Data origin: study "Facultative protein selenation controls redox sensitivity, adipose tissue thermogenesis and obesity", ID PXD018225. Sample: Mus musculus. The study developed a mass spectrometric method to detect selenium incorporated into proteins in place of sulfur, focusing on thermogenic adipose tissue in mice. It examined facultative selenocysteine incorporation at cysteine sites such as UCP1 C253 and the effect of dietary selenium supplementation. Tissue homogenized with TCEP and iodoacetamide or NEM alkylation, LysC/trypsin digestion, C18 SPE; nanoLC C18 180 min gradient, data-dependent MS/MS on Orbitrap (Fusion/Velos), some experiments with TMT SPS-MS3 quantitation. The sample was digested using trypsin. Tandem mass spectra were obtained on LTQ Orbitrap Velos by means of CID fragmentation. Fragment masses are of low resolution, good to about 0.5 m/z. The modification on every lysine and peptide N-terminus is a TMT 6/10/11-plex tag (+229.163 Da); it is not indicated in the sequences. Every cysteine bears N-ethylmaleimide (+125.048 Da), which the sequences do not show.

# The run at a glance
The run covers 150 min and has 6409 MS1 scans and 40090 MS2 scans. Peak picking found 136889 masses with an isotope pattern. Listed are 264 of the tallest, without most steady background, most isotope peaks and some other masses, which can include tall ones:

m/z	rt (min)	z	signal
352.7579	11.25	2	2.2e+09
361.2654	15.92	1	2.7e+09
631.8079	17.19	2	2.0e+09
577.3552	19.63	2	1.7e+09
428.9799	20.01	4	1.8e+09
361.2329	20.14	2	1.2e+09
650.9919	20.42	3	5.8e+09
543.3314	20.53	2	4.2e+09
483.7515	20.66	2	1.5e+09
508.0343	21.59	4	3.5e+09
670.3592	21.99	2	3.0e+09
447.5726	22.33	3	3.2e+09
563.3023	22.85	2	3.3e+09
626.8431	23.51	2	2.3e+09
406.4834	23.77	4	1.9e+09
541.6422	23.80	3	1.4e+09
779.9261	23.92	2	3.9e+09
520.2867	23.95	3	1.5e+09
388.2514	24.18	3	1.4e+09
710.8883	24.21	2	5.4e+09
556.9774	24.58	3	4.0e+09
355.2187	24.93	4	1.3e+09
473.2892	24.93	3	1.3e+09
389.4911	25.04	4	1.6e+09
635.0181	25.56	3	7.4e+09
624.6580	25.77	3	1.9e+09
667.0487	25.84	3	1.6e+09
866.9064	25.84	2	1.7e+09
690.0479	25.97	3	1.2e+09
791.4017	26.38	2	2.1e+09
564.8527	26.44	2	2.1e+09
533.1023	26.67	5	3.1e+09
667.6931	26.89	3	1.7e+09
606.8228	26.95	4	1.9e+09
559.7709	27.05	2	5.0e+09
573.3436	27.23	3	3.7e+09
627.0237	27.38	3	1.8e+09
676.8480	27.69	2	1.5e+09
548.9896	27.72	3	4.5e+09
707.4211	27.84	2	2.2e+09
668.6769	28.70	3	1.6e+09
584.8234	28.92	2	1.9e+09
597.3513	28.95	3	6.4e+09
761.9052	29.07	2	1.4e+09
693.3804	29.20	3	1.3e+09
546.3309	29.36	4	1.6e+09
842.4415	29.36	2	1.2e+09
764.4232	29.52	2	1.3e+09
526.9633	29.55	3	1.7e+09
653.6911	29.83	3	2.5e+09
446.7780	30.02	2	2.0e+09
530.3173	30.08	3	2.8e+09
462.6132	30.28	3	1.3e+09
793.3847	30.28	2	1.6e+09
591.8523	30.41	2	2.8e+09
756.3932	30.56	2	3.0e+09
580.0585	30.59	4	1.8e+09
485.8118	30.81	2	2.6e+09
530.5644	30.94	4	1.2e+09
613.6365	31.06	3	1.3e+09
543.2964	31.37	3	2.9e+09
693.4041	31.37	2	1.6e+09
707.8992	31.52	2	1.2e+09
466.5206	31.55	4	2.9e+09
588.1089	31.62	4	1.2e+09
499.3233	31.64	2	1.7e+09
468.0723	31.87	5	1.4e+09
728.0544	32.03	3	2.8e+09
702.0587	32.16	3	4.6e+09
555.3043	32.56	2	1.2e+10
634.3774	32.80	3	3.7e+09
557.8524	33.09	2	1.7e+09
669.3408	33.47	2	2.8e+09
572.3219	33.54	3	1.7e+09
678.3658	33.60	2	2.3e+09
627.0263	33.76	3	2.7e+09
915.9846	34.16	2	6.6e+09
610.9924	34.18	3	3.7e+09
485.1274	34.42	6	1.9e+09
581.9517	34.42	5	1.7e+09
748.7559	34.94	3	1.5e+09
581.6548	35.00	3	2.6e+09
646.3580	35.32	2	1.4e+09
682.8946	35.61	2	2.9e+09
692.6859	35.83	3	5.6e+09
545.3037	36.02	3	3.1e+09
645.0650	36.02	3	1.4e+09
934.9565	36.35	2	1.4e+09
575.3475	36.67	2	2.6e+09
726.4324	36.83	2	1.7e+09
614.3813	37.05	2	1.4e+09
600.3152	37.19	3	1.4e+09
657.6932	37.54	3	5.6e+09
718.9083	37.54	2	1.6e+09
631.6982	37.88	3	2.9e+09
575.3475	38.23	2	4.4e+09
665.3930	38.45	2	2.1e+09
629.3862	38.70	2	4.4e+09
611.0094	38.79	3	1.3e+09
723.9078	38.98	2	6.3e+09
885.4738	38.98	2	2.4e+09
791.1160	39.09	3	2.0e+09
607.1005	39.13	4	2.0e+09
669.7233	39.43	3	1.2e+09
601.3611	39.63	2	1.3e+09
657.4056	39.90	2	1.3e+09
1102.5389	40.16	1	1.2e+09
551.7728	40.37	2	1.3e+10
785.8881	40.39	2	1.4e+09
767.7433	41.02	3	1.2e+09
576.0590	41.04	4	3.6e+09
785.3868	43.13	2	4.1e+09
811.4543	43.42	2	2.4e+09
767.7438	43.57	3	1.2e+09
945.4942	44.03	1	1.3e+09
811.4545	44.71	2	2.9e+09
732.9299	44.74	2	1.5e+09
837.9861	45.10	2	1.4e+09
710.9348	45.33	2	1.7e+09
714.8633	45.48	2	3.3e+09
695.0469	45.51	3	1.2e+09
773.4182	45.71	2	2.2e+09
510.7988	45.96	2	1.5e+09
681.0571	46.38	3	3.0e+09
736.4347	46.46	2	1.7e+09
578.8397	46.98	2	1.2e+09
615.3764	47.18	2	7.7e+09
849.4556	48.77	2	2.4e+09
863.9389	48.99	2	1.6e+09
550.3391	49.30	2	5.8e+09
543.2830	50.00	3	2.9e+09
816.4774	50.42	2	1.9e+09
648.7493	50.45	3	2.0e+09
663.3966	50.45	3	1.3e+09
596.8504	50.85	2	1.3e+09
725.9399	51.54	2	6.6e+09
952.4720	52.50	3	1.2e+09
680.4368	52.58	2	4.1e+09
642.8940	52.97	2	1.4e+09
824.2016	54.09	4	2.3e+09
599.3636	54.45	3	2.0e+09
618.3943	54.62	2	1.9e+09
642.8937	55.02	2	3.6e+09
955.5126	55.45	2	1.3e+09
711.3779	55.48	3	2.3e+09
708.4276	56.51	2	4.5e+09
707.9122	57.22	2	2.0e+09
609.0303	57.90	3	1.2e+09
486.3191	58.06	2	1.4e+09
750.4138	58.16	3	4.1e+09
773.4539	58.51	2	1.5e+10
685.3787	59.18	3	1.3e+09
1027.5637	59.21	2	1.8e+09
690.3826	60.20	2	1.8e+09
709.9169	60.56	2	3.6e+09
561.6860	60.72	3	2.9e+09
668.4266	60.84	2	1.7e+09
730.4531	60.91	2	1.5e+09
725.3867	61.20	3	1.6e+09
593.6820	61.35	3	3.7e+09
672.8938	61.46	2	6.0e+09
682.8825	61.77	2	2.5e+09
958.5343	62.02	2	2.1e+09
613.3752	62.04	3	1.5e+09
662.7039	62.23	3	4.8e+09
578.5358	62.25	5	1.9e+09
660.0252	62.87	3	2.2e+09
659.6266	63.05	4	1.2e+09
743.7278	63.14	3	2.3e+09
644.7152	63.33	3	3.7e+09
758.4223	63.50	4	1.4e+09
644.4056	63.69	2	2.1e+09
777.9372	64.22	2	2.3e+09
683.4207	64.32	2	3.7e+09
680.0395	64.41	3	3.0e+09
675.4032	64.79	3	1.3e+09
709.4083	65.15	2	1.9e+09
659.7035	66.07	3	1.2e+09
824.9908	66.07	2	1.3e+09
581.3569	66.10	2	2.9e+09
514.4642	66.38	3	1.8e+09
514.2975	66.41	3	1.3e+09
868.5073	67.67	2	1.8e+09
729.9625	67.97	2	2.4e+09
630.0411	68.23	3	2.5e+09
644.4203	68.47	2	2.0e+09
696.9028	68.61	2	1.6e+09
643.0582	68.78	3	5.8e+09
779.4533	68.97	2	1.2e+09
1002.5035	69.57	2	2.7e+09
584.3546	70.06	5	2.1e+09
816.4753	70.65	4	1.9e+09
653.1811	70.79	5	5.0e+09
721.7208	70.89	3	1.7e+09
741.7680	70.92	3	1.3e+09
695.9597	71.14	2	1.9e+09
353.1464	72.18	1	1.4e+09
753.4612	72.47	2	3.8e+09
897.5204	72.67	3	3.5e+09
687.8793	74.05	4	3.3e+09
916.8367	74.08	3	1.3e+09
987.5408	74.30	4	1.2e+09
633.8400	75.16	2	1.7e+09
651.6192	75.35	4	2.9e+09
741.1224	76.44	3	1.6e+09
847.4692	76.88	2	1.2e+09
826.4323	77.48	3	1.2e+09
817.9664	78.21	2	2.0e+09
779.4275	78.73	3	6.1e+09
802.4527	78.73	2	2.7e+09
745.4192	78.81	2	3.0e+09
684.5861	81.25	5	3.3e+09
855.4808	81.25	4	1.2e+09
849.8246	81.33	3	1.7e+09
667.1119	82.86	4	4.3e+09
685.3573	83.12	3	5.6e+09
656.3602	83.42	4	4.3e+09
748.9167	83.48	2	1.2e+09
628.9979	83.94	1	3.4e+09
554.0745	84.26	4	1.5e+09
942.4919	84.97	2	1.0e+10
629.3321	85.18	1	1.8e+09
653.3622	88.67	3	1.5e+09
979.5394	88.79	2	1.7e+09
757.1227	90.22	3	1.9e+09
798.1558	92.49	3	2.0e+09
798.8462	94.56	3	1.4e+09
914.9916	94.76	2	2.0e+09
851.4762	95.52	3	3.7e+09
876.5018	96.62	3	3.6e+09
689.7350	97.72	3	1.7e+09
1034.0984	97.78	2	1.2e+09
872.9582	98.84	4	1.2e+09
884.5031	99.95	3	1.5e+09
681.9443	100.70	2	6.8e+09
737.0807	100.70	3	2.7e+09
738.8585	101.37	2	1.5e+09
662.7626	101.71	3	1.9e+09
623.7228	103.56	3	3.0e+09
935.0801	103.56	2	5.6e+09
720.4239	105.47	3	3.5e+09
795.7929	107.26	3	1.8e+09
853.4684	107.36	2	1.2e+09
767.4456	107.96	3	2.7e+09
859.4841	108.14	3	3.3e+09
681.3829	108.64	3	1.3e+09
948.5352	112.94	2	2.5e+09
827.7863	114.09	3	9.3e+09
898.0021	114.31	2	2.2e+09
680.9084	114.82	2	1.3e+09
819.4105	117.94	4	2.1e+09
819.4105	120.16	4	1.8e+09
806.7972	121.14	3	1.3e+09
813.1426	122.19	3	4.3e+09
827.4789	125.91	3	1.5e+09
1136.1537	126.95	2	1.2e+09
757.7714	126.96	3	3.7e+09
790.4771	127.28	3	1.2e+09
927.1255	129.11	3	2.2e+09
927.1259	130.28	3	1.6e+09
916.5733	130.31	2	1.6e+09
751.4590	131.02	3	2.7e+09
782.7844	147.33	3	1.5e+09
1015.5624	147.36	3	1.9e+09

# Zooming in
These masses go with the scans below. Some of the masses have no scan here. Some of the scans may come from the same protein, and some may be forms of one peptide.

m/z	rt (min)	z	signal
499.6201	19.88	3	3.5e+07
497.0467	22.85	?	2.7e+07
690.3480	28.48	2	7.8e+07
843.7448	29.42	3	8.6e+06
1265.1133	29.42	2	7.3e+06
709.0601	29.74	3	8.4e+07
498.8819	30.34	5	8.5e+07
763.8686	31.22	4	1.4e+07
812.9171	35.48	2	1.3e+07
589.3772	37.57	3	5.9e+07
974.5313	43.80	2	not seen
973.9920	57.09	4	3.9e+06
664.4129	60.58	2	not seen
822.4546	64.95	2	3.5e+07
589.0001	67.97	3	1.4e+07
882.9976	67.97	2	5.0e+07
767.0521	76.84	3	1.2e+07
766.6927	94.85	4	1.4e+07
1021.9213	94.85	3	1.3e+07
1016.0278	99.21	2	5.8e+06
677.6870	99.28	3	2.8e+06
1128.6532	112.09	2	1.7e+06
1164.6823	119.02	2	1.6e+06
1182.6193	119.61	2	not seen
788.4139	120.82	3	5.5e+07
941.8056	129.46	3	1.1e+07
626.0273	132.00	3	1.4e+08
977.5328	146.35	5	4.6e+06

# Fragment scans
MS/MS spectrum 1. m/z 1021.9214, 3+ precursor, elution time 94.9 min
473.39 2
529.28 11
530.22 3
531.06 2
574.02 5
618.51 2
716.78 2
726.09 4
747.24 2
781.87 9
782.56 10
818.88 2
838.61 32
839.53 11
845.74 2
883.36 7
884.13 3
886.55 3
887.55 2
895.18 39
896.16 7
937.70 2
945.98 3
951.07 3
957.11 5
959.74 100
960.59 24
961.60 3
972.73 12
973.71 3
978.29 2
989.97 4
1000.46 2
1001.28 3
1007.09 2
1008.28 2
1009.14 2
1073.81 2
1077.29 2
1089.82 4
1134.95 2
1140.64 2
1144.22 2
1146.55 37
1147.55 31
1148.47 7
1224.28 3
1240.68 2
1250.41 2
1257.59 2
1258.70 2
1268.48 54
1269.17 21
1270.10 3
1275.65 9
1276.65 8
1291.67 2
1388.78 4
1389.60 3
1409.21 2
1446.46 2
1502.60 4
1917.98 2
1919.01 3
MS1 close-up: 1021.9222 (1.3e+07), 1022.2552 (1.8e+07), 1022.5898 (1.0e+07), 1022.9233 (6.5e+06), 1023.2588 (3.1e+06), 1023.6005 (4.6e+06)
Best hit: GADKVNTFSALLLEPYKPPSTQ - near certain
Labelled peaks: {"473.39": "b3", "529.28": "y5", "530.22": "y5 iso1", "574.02": "y8++", "781.87": "b11++", "838.61": "b12++", "886.55": "y6", "887.55": "y6 iso1", "895.18": "b13++", "959.74": "b14++", "1008.28": "b15++", "1089.82": "b16++", "1146.55": "y8", "1147.55": "y8 iso1", "1257.59": "y9-H2O", "1268.48": "b17++", "1275.65": "y9", "1276.65": "y9 iso1", "1291.67": "b8", "1388.78": "y10", "1917.98": "b14", "1919.01": "b14 iso1"}

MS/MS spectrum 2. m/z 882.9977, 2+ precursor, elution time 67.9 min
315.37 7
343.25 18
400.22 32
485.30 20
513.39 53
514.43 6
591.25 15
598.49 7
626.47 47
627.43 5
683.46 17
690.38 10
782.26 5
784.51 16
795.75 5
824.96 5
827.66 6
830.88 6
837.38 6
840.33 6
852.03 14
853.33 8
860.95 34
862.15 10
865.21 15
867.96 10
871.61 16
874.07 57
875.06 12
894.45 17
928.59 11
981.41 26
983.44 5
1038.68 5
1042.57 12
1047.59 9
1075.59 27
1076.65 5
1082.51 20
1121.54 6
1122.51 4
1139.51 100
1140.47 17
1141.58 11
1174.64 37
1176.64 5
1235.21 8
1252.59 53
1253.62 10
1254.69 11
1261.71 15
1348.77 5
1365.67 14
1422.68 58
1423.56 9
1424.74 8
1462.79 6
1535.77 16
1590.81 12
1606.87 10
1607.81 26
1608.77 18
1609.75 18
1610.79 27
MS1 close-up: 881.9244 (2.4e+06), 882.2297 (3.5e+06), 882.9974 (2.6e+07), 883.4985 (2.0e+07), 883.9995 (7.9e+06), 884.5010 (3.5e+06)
Best hit: LGLLGTSGFVSSNQR - near certain
Labelled peaks: {"315.37": "a1", "343.25": "b1", "400.22": "b2", "485.30": "a3", "513.39": "b3", "514.43": "b3 iso1", "591.25": "y5", "598.49": "a4", "626.47": "b4", "627.43": "b4 iso1", "683.46": "b5", "690.38": "y6", "784.51": "b6", "837.38": "y7", "871.61": "b7", "874.07": "precursor-H2O++", "894.45": "y8", "928.59": "b8", "981.41": "y9", "1047.59": "a9", "1075.59": "b9", "1076.65": "b9 iso1", "1082.51": "y10", "1121.54": "y11-H2O", "1139.51": "y11", "1140.47": "y11 iso1", "1174.64": "b10", "1252.59": "y12", "1253.62": "y12 iso1", "1261.71": "b11", "1348.77": "b12", "1365.67": "y13", "1422.68": "y14", "1423.56": "y14 iso1", "1462.79": "b13", "1590.81": "b14"}

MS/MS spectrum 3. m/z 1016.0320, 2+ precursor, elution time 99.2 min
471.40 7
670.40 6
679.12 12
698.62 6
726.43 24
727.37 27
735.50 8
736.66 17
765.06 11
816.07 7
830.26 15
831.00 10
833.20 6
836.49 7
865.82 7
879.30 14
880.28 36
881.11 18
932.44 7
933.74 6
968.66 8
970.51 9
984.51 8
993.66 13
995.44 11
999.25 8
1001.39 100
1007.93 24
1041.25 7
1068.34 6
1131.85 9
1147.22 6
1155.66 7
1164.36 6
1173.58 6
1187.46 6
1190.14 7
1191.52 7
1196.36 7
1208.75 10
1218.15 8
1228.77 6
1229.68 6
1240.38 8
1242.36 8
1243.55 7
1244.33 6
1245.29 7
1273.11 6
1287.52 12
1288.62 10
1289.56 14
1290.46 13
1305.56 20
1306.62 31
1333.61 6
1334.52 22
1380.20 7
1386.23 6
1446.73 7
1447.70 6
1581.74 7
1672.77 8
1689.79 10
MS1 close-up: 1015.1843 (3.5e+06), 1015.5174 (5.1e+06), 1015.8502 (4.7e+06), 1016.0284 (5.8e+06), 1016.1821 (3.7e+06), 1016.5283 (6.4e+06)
Best hit: IQNIFSEEDFQLYR - very likely
Labelled peaks: {"471.40": "b2", "670.40": "a4", "698.62": "b4", "726.43": "y5", "932.44": "b6", "970.51": "y7", "1007.93": "precursor-NH3++", "1173.58": "b8-NH3", "1287.52": "b9-H2O", "1305.56": "b9", "1333.61": "y10", "1446.73": "y11", "1447.70": "y11 iso1"}

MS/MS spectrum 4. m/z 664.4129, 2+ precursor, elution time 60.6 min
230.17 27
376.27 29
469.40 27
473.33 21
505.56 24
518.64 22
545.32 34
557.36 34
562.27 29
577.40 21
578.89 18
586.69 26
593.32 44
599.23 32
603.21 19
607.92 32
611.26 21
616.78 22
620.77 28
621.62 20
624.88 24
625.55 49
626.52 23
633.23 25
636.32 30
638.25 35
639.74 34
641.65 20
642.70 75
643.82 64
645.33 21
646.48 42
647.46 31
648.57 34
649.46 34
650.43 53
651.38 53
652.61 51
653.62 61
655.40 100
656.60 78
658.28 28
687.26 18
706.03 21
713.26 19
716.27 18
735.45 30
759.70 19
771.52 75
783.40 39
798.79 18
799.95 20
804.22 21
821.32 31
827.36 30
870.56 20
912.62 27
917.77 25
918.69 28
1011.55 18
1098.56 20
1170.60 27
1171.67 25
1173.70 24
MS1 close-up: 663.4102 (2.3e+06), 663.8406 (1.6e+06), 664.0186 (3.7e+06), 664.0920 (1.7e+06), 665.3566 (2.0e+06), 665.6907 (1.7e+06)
Best hit: SVELIPLTAR - very likely
Labelled peaks: {"545.32": "b3", "557.36": "y5", "655.40": "precursor-H2O++", "658.28": "b4", "771.52": "b5", "783.40": "y7", "912.62": "y8", "1011.55": "y9"}

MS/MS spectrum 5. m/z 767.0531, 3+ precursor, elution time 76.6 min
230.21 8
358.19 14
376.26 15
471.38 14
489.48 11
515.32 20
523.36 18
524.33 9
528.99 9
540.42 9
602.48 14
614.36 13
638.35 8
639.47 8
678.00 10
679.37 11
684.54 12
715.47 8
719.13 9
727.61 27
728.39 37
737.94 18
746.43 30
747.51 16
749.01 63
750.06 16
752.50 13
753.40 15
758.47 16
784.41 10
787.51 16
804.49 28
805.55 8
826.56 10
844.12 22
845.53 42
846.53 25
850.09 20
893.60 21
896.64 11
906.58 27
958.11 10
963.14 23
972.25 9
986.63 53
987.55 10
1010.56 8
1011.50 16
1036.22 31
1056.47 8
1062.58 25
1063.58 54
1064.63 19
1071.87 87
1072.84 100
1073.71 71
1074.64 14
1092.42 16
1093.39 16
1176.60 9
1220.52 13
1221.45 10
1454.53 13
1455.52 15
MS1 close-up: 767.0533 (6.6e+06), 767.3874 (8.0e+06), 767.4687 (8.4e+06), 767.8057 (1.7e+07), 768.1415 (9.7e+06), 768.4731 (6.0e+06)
Best hit: LFQQVPHQFCNTVCR - near certain
Labelled peaks: {"540.42": "b7++", "678.00": "b9++", "679.37": "y9++", "746.43": "b4", "747.51": "b4 iso1", "845.53": "b5", "846.53": "b5 iso1", "1092.42": "y7", "1220.52": "y8", "1221.45": "y8 iso1", "1454.53": "y10"}

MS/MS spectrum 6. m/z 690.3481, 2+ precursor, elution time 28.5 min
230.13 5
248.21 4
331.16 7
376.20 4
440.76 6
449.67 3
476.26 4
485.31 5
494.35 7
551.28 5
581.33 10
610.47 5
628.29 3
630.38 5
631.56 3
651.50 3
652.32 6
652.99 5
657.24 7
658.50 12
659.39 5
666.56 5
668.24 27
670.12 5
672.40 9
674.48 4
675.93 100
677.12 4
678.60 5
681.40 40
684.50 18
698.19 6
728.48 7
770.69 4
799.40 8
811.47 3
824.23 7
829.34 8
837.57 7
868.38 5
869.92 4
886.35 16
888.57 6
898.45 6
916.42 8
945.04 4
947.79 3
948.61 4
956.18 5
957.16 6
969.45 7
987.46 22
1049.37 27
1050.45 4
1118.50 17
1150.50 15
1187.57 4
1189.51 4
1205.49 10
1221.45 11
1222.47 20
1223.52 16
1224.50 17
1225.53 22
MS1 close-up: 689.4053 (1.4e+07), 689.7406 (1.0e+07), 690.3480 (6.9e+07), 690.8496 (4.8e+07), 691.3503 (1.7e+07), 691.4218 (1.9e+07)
Best hit: TYSFTSAMSR - near certain
Labelled peaks: {"331.16": "b1", "376.20": "y3-NH3", "476.26": "b2-H2O", "494.35": "b2", "551.28": "y5", "581.33": "b3", "652.32": "y6", "681.40": "precursor-H2O++", "728.48": "b4", "799.40": "y7", "811.47": "b5-H2O", "829.34": "b5", "868.38": "y8-H2O", "886.35": "y8", "898.45": "b6-H2O", "916.42": "b6", "969.45": "b7-H2O", "987.46": "b7", "1049.37": "y9", "1050.45": "y9 iso1", "1118.50": "b8", "1187.57": "b9-H2O", "1205.49": "b9"}

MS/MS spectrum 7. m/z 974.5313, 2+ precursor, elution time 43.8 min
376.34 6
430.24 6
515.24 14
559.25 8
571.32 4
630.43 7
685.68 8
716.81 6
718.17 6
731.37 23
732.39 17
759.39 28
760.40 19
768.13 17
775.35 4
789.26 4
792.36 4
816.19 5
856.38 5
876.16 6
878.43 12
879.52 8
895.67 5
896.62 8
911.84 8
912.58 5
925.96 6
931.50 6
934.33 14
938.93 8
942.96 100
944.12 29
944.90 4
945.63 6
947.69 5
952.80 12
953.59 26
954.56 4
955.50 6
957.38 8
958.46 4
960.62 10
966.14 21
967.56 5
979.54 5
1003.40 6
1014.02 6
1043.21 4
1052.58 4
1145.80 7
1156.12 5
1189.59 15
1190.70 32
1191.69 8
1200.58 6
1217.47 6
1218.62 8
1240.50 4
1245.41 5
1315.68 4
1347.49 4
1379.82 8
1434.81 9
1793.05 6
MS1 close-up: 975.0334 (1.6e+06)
Best hit: AEEAEPITFPSGGGK - very likely
Labelled peaks: {"376.34": "y1", "430.24": "b2", "559.25": "b3", "731.37": "y6", "759.39": "b5", "856.38": "b6", "878.43": "y7", "879.52": "y7 iso1", "979.54": "y8", "1052.58": "b8-H2O", "1189.59": "y10", "1200.58": "b9-NH3", "1217.47": "b9"}

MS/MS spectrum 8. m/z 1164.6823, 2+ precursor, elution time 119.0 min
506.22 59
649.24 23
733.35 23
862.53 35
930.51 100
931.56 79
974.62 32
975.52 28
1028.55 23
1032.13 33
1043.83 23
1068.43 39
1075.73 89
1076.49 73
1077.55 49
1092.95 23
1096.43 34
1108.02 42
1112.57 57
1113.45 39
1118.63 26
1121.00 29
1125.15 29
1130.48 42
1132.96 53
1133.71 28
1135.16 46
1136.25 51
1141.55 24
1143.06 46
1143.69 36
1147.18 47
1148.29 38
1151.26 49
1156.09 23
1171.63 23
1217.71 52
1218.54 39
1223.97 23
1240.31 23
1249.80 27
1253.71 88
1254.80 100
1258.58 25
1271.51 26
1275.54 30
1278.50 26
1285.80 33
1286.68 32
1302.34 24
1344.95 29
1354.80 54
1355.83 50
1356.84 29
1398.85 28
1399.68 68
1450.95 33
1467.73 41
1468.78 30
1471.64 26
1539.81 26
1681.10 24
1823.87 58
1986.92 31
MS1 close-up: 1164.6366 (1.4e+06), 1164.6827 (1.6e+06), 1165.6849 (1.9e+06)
Best hit: IYPEEITPLLPAISGEK - near certain
Labelled peaks: {"506.22": "b2", "649.24": "y4", "930.51": "y7", "974.62": "b6", "1043.83": "y8", "1075.73": "b7", "1253.71": "y10", "1285.80": "b9", "1286.68": "b9 iso1", "1354.80": "y11", "1355.83": "y11 iso1", "1398.85": "b10", "1467.73": "y12", "1468.78": "y12 iso1", "1823.87": "b15"}

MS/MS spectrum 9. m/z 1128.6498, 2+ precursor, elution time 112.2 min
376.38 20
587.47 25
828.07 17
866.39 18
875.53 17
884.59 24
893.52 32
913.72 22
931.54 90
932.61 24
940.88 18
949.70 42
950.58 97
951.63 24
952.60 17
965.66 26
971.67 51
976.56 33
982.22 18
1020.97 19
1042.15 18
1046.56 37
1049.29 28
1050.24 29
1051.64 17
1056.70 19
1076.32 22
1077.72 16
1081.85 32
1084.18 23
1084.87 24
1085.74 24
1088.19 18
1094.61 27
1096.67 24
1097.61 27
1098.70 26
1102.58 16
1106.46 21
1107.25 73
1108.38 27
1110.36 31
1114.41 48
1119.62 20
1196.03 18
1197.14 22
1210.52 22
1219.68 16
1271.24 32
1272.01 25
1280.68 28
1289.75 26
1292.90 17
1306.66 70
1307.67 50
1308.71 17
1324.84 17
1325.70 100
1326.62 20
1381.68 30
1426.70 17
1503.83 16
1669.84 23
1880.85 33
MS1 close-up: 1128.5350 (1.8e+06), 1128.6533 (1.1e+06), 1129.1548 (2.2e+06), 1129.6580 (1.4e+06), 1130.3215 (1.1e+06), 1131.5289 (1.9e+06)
Best hit: KFTDFIDTCLIK - near certain
Labelled peaks: {"376.38": "y1", "587.47": "b1", "828.07": "b9++", "884.59": "b10++", "931.54": "y5", "950.58": "b4", "951.63": "b4 iso1", "1046.56": "y6", "1097.61": "b5", "1119.62": "precursor-H2O++", "1289.75": "y8-NH3", "1306.66": "y8", "1307.67": "y8 iso1", "1325.70": "b7", "1326.62": "b7 iso1", "1426.70": "b8", "1669.84": "y11", "1880.85": "b11"}

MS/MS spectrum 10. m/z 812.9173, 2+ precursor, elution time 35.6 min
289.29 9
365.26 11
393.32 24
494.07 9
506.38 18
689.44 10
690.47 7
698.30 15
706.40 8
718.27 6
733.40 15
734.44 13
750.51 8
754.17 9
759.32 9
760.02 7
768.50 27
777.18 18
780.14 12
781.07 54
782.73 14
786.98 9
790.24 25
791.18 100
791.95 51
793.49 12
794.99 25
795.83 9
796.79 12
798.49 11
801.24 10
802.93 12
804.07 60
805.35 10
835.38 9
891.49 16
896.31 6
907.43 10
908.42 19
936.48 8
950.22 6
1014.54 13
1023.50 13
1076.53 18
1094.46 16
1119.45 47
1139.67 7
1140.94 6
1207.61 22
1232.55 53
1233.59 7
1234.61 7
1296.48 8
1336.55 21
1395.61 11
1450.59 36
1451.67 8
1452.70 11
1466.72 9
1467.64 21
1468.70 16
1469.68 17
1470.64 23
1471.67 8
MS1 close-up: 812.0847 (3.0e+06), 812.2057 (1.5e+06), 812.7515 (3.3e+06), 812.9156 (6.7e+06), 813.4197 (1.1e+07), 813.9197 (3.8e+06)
Best hit: YICTTSAIQ(+0.98)NR - very likely or YICTTSAIQN(+0.98)R - long shot
These differ only in where the modification sits.
Labelled peaks (best match): {"289.29": "y2", "365.26": "a1", "393.32": "b1", "506.38": "b2", "689.44": "y6", "706.40": "a3", "790.24": "y7", "804.07": "precursor-H2O++", "835.38": "b4", "891.49": "y8", "936.48": "b5", "1023.50": "b6", "1076.53": "b7-H2O", "1094.46": "b7", "1119.45": "y9", "1207.61": "b8", "1232.55": "y10", "1233.59": "y10 iso1", "1336.55": "b9", "1450.59": "b10", "1451.67": "b10 iso1"}

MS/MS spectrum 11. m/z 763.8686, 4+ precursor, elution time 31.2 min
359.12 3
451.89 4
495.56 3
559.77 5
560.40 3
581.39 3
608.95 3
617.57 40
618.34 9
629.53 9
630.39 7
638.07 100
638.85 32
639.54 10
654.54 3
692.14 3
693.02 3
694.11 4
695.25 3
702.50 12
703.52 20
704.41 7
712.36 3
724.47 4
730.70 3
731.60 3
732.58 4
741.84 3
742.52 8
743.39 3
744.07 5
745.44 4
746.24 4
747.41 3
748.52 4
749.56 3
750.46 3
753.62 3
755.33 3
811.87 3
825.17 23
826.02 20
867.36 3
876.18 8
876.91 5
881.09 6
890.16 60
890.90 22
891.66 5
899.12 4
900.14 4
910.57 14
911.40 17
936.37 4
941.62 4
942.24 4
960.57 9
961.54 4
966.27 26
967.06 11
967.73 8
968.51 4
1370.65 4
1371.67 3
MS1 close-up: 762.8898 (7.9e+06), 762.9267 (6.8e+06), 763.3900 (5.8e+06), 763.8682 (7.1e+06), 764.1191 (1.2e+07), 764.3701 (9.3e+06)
Best hit: ESVKSEDGDDEEPPYRGPFCGR - very likely
Labelled peaks: {"359.12": "b1", "617.57": "b7++", "638.07": "y10++", "702.50": "y11++", "703.52": "b9++", "825.17": "b11++", "890.16": "b12++", "910.57": "y15++", "960.57": "b21+++"}

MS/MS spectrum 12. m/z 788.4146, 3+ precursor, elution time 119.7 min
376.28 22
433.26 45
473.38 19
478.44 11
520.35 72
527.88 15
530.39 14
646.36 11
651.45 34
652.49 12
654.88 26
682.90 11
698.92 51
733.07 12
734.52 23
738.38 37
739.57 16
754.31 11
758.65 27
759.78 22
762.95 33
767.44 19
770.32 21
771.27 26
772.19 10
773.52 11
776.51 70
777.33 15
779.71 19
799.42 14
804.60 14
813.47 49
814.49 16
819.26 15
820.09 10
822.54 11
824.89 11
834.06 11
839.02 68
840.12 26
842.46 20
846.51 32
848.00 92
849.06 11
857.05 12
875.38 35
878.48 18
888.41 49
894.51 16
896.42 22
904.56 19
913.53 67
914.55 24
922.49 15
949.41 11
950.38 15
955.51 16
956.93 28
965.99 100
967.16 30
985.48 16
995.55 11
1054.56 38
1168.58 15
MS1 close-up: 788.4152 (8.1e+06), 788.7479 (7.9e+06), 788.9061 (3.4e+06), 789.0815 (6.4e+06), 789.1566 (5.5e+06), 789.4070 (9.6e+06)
Best hit: LGPVDMLVNCAGTSMSGK - near certain
Labelled peaks: {"376.28": "y1", "433.26": "y2", "520.35": "y3", "651.45": "y4", "652.49": "y4 iso1", "698.92": "b10++", "734.52": "b11++", "738.38": "y5", "739.57": "y5 iso1", "762.95": "b12++", "813.47": "b13++", "842.46": "b6", "848.00": "b14-H2O++", "857.05": "b14++", "878.48": "y7-H2O", "896.42": "y7", "913.53": "b15-H2O++", "922.49": "b15++", "955.51": "b7", "956.93": "b16-H2O++", "965.99": "b16++", "985.48": "b17-H2O++", "1054.56": "b8", "1168.58": "b9"}

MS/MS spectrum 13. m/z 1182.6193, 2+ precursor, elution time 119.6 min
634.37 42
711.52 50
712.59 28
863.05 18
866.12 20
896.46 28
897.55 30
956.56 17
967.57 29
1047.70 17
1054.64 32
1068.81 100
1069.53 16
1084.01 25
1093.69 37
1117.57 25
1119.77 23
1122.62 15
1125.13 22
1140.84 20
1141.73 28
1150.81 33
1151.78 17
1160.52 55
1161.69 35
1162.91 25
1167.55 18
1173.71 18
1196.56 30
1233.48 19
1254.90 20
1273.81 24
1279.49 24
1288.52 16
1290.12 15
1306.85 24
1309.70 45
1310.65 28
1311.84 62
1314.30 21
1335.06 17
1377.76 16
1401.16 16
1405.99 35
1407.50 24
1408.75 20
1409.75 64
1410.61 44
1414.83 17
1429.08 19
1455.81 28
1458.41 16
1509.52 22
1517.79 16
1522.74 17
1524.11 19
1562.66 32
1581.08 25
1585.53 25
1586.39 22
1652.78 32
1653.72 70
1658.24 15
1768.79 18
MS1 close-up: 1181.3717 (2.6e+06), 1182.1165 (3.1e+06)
Best hit: LGPVDMLVNCAGTSMSGK selected as M+1 - likely
Labelled peaks: {"711.52": "b5", "712.59": "b5 iso1", "896.46": "y7", "967.57": "y8", "1054.64": "b8", "1309.70": "y10", "1310.65": "y10 iso1", "1652.78": "y13"}

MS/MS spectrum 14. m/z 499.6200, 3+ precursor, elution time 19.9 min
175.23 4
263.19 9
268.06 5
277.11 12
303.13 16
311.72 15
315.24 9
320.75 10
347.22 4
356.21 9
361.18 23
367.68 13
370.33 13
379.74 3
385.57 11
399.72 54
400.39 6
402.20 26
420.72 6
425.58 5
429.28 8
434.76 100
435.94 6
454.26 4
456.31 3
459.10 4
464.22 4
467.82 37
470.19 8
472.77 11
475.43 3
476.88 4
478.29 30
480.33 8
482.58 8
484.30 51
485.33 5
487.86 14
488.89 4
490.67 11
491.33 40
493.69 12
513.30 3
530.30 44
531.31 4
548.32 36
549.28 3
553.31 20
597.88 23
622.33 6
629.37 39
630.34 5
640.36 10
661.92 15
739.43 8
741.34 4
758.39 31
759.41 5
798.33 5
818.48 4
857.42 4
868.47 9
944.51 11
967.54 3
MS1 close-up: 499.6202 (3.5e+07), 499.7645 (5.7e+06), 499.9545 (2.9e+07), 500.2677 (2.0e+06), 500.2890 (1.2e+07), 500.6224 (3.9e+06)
Best hit: HSVSVEVQVQR - near certain
Labelled peaks: {"175.23": "y1", "277.11": "b3++", "303.13": "y2", "315.24": "y5++", "320.75": "b4++", "361.18": "b5-H2O++", "370.33": "b5++", "379.74": "y6++", "402.20": "y3", "429.28": "y7++", "434.76": "b6++", "454.26": "b2", "472.77": "y8++", "484.30": "b7++", "493.69": "precursor-H2O+++", "530.30": "y4", "531.31": "y4 iso1", "548.32": "b8++", "553.31": "b3", "597.88": "b9++", "622.33": "b4-H2O", "629.37": "y5", "630.34": "y5 iso1", "640.36": "b4", "661.92": "b10++", "739.43": "b5", "741.34": "y6-NH3", "758.39": "y6", "759.41": "y6 iso1", "857.42": "y7", "868.47": "b6", "944.51": "y8", "967.54": "b7"}

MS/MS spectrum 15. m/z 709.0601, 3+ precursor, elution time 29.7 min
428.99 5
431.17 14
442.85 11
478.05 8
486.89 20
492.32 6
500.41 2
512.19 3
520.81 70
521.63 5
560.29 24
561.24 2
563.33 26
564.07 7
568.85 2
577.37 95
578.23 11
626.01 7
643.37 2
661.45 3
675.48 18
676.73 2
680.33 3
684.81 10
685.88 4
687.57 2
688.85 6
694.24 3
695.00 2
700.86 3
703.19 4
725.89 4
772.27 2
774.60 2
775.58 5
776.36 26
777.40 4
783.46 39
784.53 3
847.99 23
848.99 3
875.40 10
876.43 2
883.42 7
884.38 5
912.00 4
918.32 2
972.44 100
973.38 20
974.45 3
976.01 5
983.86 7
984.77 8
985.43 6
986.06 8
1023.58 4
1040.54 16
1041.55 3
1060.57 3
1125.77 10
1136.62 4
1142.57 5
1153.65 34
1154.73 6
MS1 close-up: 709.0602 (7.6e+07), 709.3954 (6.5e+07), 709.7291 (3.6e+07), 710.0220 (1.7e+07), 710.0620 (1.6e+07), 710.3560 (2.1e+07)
Best hit: QRELQVGIPVTDEAGQR - near certain
Labelled peaks: {"431.17": "y4", "442.85": "b5++", "486.89": "y9++", "520.81": "b7++", "560.29": "y5", "561.24": "y5 iso1", "577.37": "b8++", "626.01": "b9++", "643.37": "b3", "675.48": "b10++", "725.89": "b11++", "776.36": "y7", "777.40": "y7 iso1", "783.46": "b12++", "847.99": "b13++", "875.40": "y8", "876.43": "y8 iso1", "883.42": "b14++", "912.00": "b15++", "972.44": "y9", "973.38": "y9 iso1", "976.01": "b16++", "1023.58": "b7-NH3", "1040.54": "b7", "1041.55": "b7 iso1", "1136.62": "b8-NH3", "1142.57": "y11", "1153.65": "b8", "1154.73": "b8 iso1"}

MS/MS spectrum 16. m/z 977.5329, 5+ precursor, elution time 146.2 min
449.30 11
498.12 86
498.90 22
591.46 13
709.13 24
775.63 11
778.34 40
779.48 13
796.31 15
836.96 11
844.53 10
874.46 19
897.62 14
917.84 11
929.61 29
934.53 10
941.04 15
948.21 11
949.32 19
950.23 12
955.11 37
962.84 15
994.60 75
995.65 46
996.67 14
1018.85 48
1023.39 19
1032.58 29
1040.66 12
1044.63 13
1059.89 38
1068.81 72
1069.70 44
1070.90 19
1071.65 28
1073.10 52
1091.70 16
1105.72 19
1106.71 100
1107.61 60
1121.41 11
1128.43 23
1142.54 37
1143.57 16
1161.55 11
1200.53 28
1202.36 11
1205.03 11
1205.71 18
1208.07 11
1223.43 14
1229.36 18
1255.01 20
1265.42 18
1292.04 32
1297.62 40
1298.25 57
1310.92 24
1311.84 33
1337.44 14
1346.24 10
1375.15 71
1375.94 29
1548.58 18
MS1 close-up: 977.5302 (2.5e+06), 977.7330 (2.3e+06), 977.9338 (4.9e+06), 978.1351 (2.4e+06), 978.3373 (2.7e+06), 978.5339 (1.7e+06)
Best hit: SQS(+79.97)PSPPPLPEDLEKAPVVLQPEQIVSEEETPPPLLTK - likely or SQSPS(+79.97)PPPLPEDLEKAPVVLQPEQIVSEEETPPPLLTK - long shot or S(+79.97)QSPSPPPLPEDLEKAPVVLQPEQIVSEEETPPPLLTK - long shot
These differ only in where the modification sits.
Labelled peaks (best match): {"449.30": "y6++", "498.12": "y7++", "709.13": "b4", "778.34": "b5-H2O", "779.48": "b5-H2O iso1", "796.31": "b5", "897.62": "y6", "994.60": "y7", "995.65": "y7 iso1", "1068.81": "y17++", "1106.71": "b16++", "1200.53": "b9", "1205.03": "b19-H3PO4++ or b18++", "1297.62": "b10", "1310.92": "b20++", "1375.15": "b21++"}

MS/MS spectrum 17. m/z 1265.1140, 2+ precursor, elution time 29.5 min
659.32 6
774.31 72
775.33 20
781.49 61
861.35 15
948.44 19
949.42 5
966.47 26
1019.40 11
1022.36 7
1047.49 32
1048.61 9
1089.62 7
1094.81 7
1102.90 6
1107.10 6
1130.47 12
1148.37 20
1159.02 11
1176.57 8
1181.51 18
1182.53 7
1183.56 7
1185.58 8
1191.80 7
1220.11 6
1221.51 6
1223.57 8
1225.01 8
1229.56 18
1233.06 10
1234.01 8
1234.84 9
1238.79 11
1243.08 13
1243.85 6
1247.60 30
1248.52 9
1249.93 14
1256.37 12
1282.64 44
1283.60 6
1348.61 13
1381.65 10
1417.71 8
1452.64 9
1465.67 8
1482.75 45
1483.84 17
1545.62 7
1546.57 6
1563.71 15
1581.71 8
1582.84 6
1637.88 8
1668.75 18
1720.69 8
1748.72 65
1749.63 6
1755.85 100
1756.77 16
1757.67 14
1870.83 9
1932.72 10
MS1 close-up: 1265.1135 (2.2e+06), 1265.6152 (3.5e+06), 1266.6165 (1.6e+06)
Best hit: CNSDSSVTVTSQGQPSPVEPR - near certain
Labelled peaks: {"659.32": "b3", "774.31": "b4", "775.33": "b4 iso1", "781.49": "y7", "861.35": "b5", "948.44": "b6 or y9-H2O", "966.47": "y9", "1019.40": "a7", "1047.49": "b7", "1048.61": "b7 iso1", "1130.47": "b8-H2O", "1148.37": "b8", "1181.51": "y11", "1182.53": "y11 iso1", "1229.56": "b9-H2O", "1247.60": "b9", "1248.52": "b9 iso1", "1256.37": "precursor-H2O++", "1282.64": "y12", "1283.60": "y12 iso1", "1348.61": "b10", "1381.65": "y13", "1417.71": "b11-H2O", "1465.67": "y14-NH3", "1482.75": "y14", "1483.84": "y14 iso1", "1545.62": "b12-H2O", "1546.57": "b12-H2O iso1", "1563.71": "b12", "1581.71": "y15", "1582.84": "y15 iso1", "1668.75": "y16", "1720.69": "a14", "1748.72": "b14", "1749.63": "b14 iso1", "1755.85": "y17", "1756.77": "y17 iso1", "1870.83": "y18", "1932.72": "b16"}

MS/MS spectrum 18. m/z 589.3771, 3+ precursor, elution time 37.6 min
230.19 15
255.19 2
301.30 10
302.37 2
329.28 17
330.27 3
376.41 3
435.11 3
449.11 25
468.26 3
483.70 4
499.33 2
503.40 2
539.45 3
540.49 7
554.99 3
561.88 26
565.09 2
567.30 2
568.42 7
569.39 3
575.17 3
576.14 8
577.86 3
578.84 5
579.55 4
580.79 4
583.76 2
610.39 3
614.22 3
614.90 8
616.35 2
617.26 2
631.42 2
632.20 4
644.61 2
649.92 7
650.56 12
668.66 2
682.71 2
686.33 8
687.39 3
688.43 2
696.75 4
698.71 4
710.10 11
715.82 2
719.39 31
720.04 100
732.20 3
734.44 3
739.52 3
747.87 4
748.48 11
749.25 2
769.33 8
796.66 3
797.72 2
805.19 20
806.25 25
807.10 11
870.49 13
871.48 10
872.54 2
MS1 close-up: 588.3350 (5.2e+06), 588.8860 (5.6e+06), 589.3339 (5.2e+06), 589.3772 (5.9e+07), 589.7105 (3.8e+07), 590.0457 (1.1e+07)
Best hit: VPLKPYAAPVPR - near certain
Labelled peaks: {"255.19": "y2-NH3", "301.30": "a1", "329.28": "b1", "449.11": "b4++", "468.26": "y4", "578.84": "b6++", "610.39": "y6", "649.92": "b8++", "719.39": "y11++", "748.48": "b10++", "796.66": "b11++", "870.49": "y8"}

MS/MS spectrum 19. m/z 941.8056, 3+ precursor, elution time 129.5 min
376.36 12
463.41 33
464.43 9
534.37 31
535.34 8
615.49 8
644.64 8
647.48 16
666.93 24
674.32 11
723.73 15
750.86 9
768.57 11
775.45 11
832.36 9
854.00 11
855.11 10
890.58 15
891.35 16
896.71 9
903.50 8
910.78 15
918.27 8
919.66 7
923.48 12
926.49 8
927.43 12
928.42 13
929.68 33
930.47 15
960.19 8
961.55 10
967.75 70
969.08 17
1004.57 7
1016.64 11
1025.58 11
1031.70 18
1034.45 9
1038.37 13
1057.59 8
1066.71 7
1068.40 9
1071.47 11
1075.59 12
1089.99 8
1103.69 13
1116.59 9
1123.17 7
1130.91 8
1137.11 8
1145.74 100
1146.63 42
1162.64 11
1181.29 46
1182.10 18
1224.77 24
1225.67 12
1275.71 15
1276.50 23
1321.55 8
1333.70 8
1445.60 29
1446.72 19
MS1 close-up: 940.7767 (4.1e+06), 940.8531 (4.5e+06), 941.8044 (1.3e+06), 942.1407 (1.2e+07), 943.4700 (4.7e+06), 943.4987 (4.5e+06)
Best hit: ISQMCNMLGLGDMNADQLASK - near certain
Labelled peaks: {"376.36": "y1", "463.41": "y2", "464.43": "y2 iso1", "534.37": "y3", "535.34": "y3 iso1", "647.48": "y4", "723.73": "b10++", "890.58": "y6", "961.55": "y7", "967.75": "b15++", "1057.59": "y8-H2O", "1068.40": "y17++", "1075.59": "y8", "1145.74": "b18++", "1162.64": "b7", "1181.29": "b19++", "1224.77": "b20++", "1275.71": "b8"}

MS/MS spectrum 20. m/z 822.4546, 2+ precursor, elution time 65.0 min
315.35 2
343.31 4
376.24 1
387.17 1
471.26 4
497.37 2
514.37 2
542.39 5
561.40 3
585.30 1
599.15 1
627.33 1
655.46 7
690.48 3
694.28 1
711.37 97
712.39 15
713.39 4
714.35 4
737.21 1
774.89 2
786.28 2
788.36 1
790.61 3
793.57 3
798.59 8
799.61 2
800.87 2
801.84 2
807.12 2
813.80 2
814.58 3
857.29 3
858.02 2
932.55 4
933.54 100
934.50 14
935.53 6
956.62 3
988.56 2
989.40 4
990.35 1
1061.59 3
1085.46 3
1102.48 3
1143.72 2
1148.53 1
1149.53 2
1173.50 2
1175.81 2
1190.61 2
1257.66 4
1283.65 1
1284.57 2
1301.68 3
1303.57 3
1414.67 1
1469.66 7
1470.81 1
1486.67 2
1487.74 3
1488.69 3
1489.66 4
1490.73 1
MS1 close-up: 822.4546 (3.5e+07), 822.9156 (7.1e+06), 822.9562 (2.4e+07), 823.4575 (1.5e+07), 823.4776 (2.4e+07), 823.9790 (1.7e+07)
Best hit: LQALYDPINPDR - toss-up or IQALYDPINPDR - toss-up
The I/L forms fit the peaks equally well.
Labelled peaks (best match): {"343.31": "b1", "387.17": "y3", "471.26": "b2", "514.37": "a3", "542.39": "b3", "655.46": "b4", "711.37": "y6", "712.39": "y6 iso1", "790.61": "a5", "933.54": "b6", "934.50": "b6 iso1", "989.40": "y8", "990.35": "y8 iso1", "1085.46": "y9-NH3", "1102.48": "y9", "1173.50": "y10", "1257.66": "b9", "1301.68": "y11", "1469.66": "b11", "1470.81": "b11 iso1"}

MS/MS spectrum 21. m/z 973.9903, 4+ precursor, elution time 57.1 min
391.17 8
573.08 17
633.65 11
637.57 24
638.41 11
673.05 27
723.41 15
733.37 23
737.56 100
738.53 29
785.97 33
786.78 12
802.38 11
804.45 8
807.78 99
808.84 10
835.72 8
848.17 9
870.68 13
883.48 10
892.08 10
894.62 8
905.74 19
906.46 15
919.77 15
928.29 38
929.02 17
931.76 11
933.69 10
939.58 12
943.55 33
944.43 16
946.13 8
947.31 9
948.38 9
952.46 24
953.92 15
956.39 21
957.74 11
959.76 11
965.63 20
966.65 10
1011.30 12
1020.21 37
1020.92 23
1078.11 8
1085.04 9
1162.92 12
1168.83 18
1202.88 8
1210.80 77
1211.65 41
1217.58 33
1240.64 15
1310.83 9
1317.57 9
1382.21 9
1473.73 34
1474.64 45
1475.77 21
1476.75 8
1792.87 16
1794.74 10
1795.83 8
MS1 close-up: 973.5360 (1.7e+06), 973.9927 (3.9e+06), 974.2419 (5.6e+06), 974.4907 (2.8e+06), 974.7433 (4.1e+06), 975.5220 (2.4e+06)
Best hit: KCEAEEAEPPAATQPQTSETQISHLLESER - near certain
Labelled peaks: {"391.17": "y3", "573.08": "b5++", "637.57": "b6++", "673.05": "b7++", "737.56": "b8++", "785.97": "b9++", "807.78": "y22+++", "883.48": "y7", "905.74": "b12++", "928.29": "y16++", "952.46": "y8-H2O", "1020.21": "b14++", "1078.11": "y19++", "1210.80": "y22++", "1217.58": "b18-H2O++", "1240.64": "b29+++", "1310.83": "y24++", "1473.73": "b8", "1792.87": "b12-NH3"}

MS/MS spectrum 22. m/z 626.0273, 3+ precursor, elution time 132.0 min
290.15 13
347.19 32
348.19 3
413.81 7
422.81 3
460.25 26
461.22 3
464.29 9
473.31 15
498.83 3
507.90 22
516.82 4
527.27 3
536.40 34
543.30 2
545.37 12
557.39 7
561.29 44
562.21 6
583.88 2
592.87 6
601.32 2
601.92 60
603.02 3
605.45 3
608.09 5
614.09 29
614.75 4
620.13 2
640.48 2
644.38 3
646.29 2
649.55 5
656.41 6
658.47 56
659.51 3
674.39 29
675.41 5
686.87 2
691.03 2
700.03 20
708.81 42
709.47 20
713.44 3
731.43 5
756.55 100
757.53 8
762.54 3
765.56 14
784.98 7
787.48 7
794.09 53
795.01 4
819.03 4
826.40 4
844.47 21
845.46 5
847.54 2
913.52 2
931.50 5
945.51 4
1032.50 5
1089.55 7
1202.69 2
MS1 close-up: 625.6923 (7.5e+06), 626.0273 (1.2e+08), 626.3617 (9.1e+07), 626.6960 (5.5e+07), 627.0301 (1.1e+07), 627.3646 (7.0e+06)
Best hit: DLVSSLTSGLLTIGDR - near certain
Labelled peaks: {"290.15": "y2", "347.19": "y3", "460.25": "y4", "461.22": "y4 iso1", "473.31": "b7++", "507.90": "b8-H2O++ or y10-H2O++", "536.40": "b9-H2O++", "543.30": "y5-H2O", "545.37": "b9++", "557.39": "b3", "561.29": "y5", "562.21": "y5 iso1", "592.87": "b10-H2O++", "601.92": "b10++", "644.38": "b4", "656.41": "y6-H2O", "658.47": "b11++", "674.39": "y6", "675.41": "y6 iso1", "700.03": "b12-H2O++", "708.81": "b12++", "713.44": "b5-H2O", "731.43": "b5", "756.55": "b13-H2O++", "765.56": "b13++", "784.98": "b14-H2O++", "787.48": "y7", "794.09": "b14++", "844.47": "y8 or b6", "931.50": "y9", "945.51": "b7", "1089.55": "b9", "1202.69": "b10"}

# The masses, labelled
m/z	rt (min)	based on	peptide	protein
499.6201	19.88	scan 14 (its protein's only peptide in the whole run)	HSVSVEVQVQR	Pard3 (rests on one peptide)
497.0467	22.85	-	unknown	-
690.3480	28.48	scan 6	TYSFTSAMSR	Ralgapa2
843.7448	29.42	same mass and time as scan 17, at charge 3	CNSDSSVTVTSQGQPSPVEPR	Ralgapa2
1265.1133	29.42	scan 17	CNSDSSVTVTSQGQPSPVEPR	Ralgapa2
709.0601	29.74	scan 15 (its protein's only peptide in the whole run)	QRELQVGIPVTDEAGQR	Sfxn3 (rests on one peptide)
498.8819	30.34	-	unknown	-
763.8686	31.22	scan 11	ESVKSEDGDDEEPPYRGPFCGR	Sash1
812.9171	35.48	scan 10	YICTTSAIQ(+0.98)NR (site uncertain)	Acly
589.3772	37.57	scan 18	VPLKPYAAPVPR	Mink1
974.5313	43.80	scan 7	AEEAEPITFPSGGGK	Strn3
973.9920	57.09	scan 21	KCEAEEAEPPAATQPQTSETQISHLLESER	Acin1
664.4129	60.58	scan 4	SVELIPLTAR	Ralgapa2
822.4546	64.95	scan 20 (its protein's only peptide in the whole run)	LQALYDPINPDR (I or L uncertain)	Tmem143 (rests on one peptide)
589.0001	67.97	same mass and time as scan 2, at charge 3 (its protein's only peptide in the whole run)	LGLLGTSGFVSSNQR	Samd4a (rests on one peptide)
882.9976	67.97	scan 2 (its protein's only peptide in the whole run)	LGLLGTSGFVSSNQR	Samd4a (rests on one peptide)
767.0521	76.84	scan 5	LFQQVPHQFCNTVCR	Parp9
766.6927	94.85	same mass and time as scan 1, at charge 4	GADKVNTFSALLLEPYKPPSTQ	Get3
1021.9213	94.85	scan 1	GADKVNTFSALLLEPYKPPSTQ	Get3
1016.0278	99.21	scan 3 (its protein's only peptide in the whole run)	IQNIFSEEDFQLYR	Ogfod3 (rests on one peptide)
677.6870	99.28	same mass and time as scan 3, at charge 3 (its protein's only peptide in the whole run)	IQNIFSEEDFQLYR	Ogfod3 (rests on one peptide)
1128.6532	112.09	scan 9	KFTDFIDTCLIK	Mink1
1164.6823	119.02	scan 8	IYPEEITPLLPAISGEK	Ralgapa2
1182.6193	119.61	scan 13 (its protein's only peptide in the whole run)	LGPVDMLVNCAGTSMSGK selected as M+1 (uncertain)	Kdsr, if the peptide is right (rests on one peptide)
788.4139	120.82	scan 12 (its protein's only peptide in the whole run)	LGPVDMLVNCAGTSMSGK	Kdsr (rests on one peptide)
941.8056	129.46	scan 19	ISQMCNMLGLGDMNADQLASK	Get3
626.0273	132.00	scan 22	DLVSSLTSGLLTIGDR	Acly
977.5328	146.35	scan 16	SQS(+79.97)PSPPPLPEDLEKAPVVLQPEQIVSEEETPPPLLTK (site uncertain)	Acin1

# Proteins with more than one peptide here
- Scans 1 and 19: 2 peptides of ATPase GET3 (Get3, O54984). These scans cover residues 201-221 and 327-348 of its 348 residues.
- Scans 4, 6, 8 and 17: 4 peptides of Ral GTPase-activating protein subunit alpha-2 (Ralgapa2, A3KGS3). These scans cover residues 186-202, 484-493, 1366-1375 and 1577-1597 of its 1872 residues.
- Scans 9 and 18: 2 peptides of Misshapen-like kinase 1 (Mink1, Q9JM52). These scans cover residues 261-272 and 589-600 of its 1308 residues.
- Scans 10 and 22: 2 peptides of ATP-citrate synthase (Acly, Q91V92). These scans cover residues 18-28 and 909-924 of its 1091 residues.
- Scans 16 and 21: 2 peptides of Apoptotic chromatin condensation inducer in the nucleus (Acin1, Q9JIX8). These scans cover residues 387-424 and 732-761 of its 1338 residues.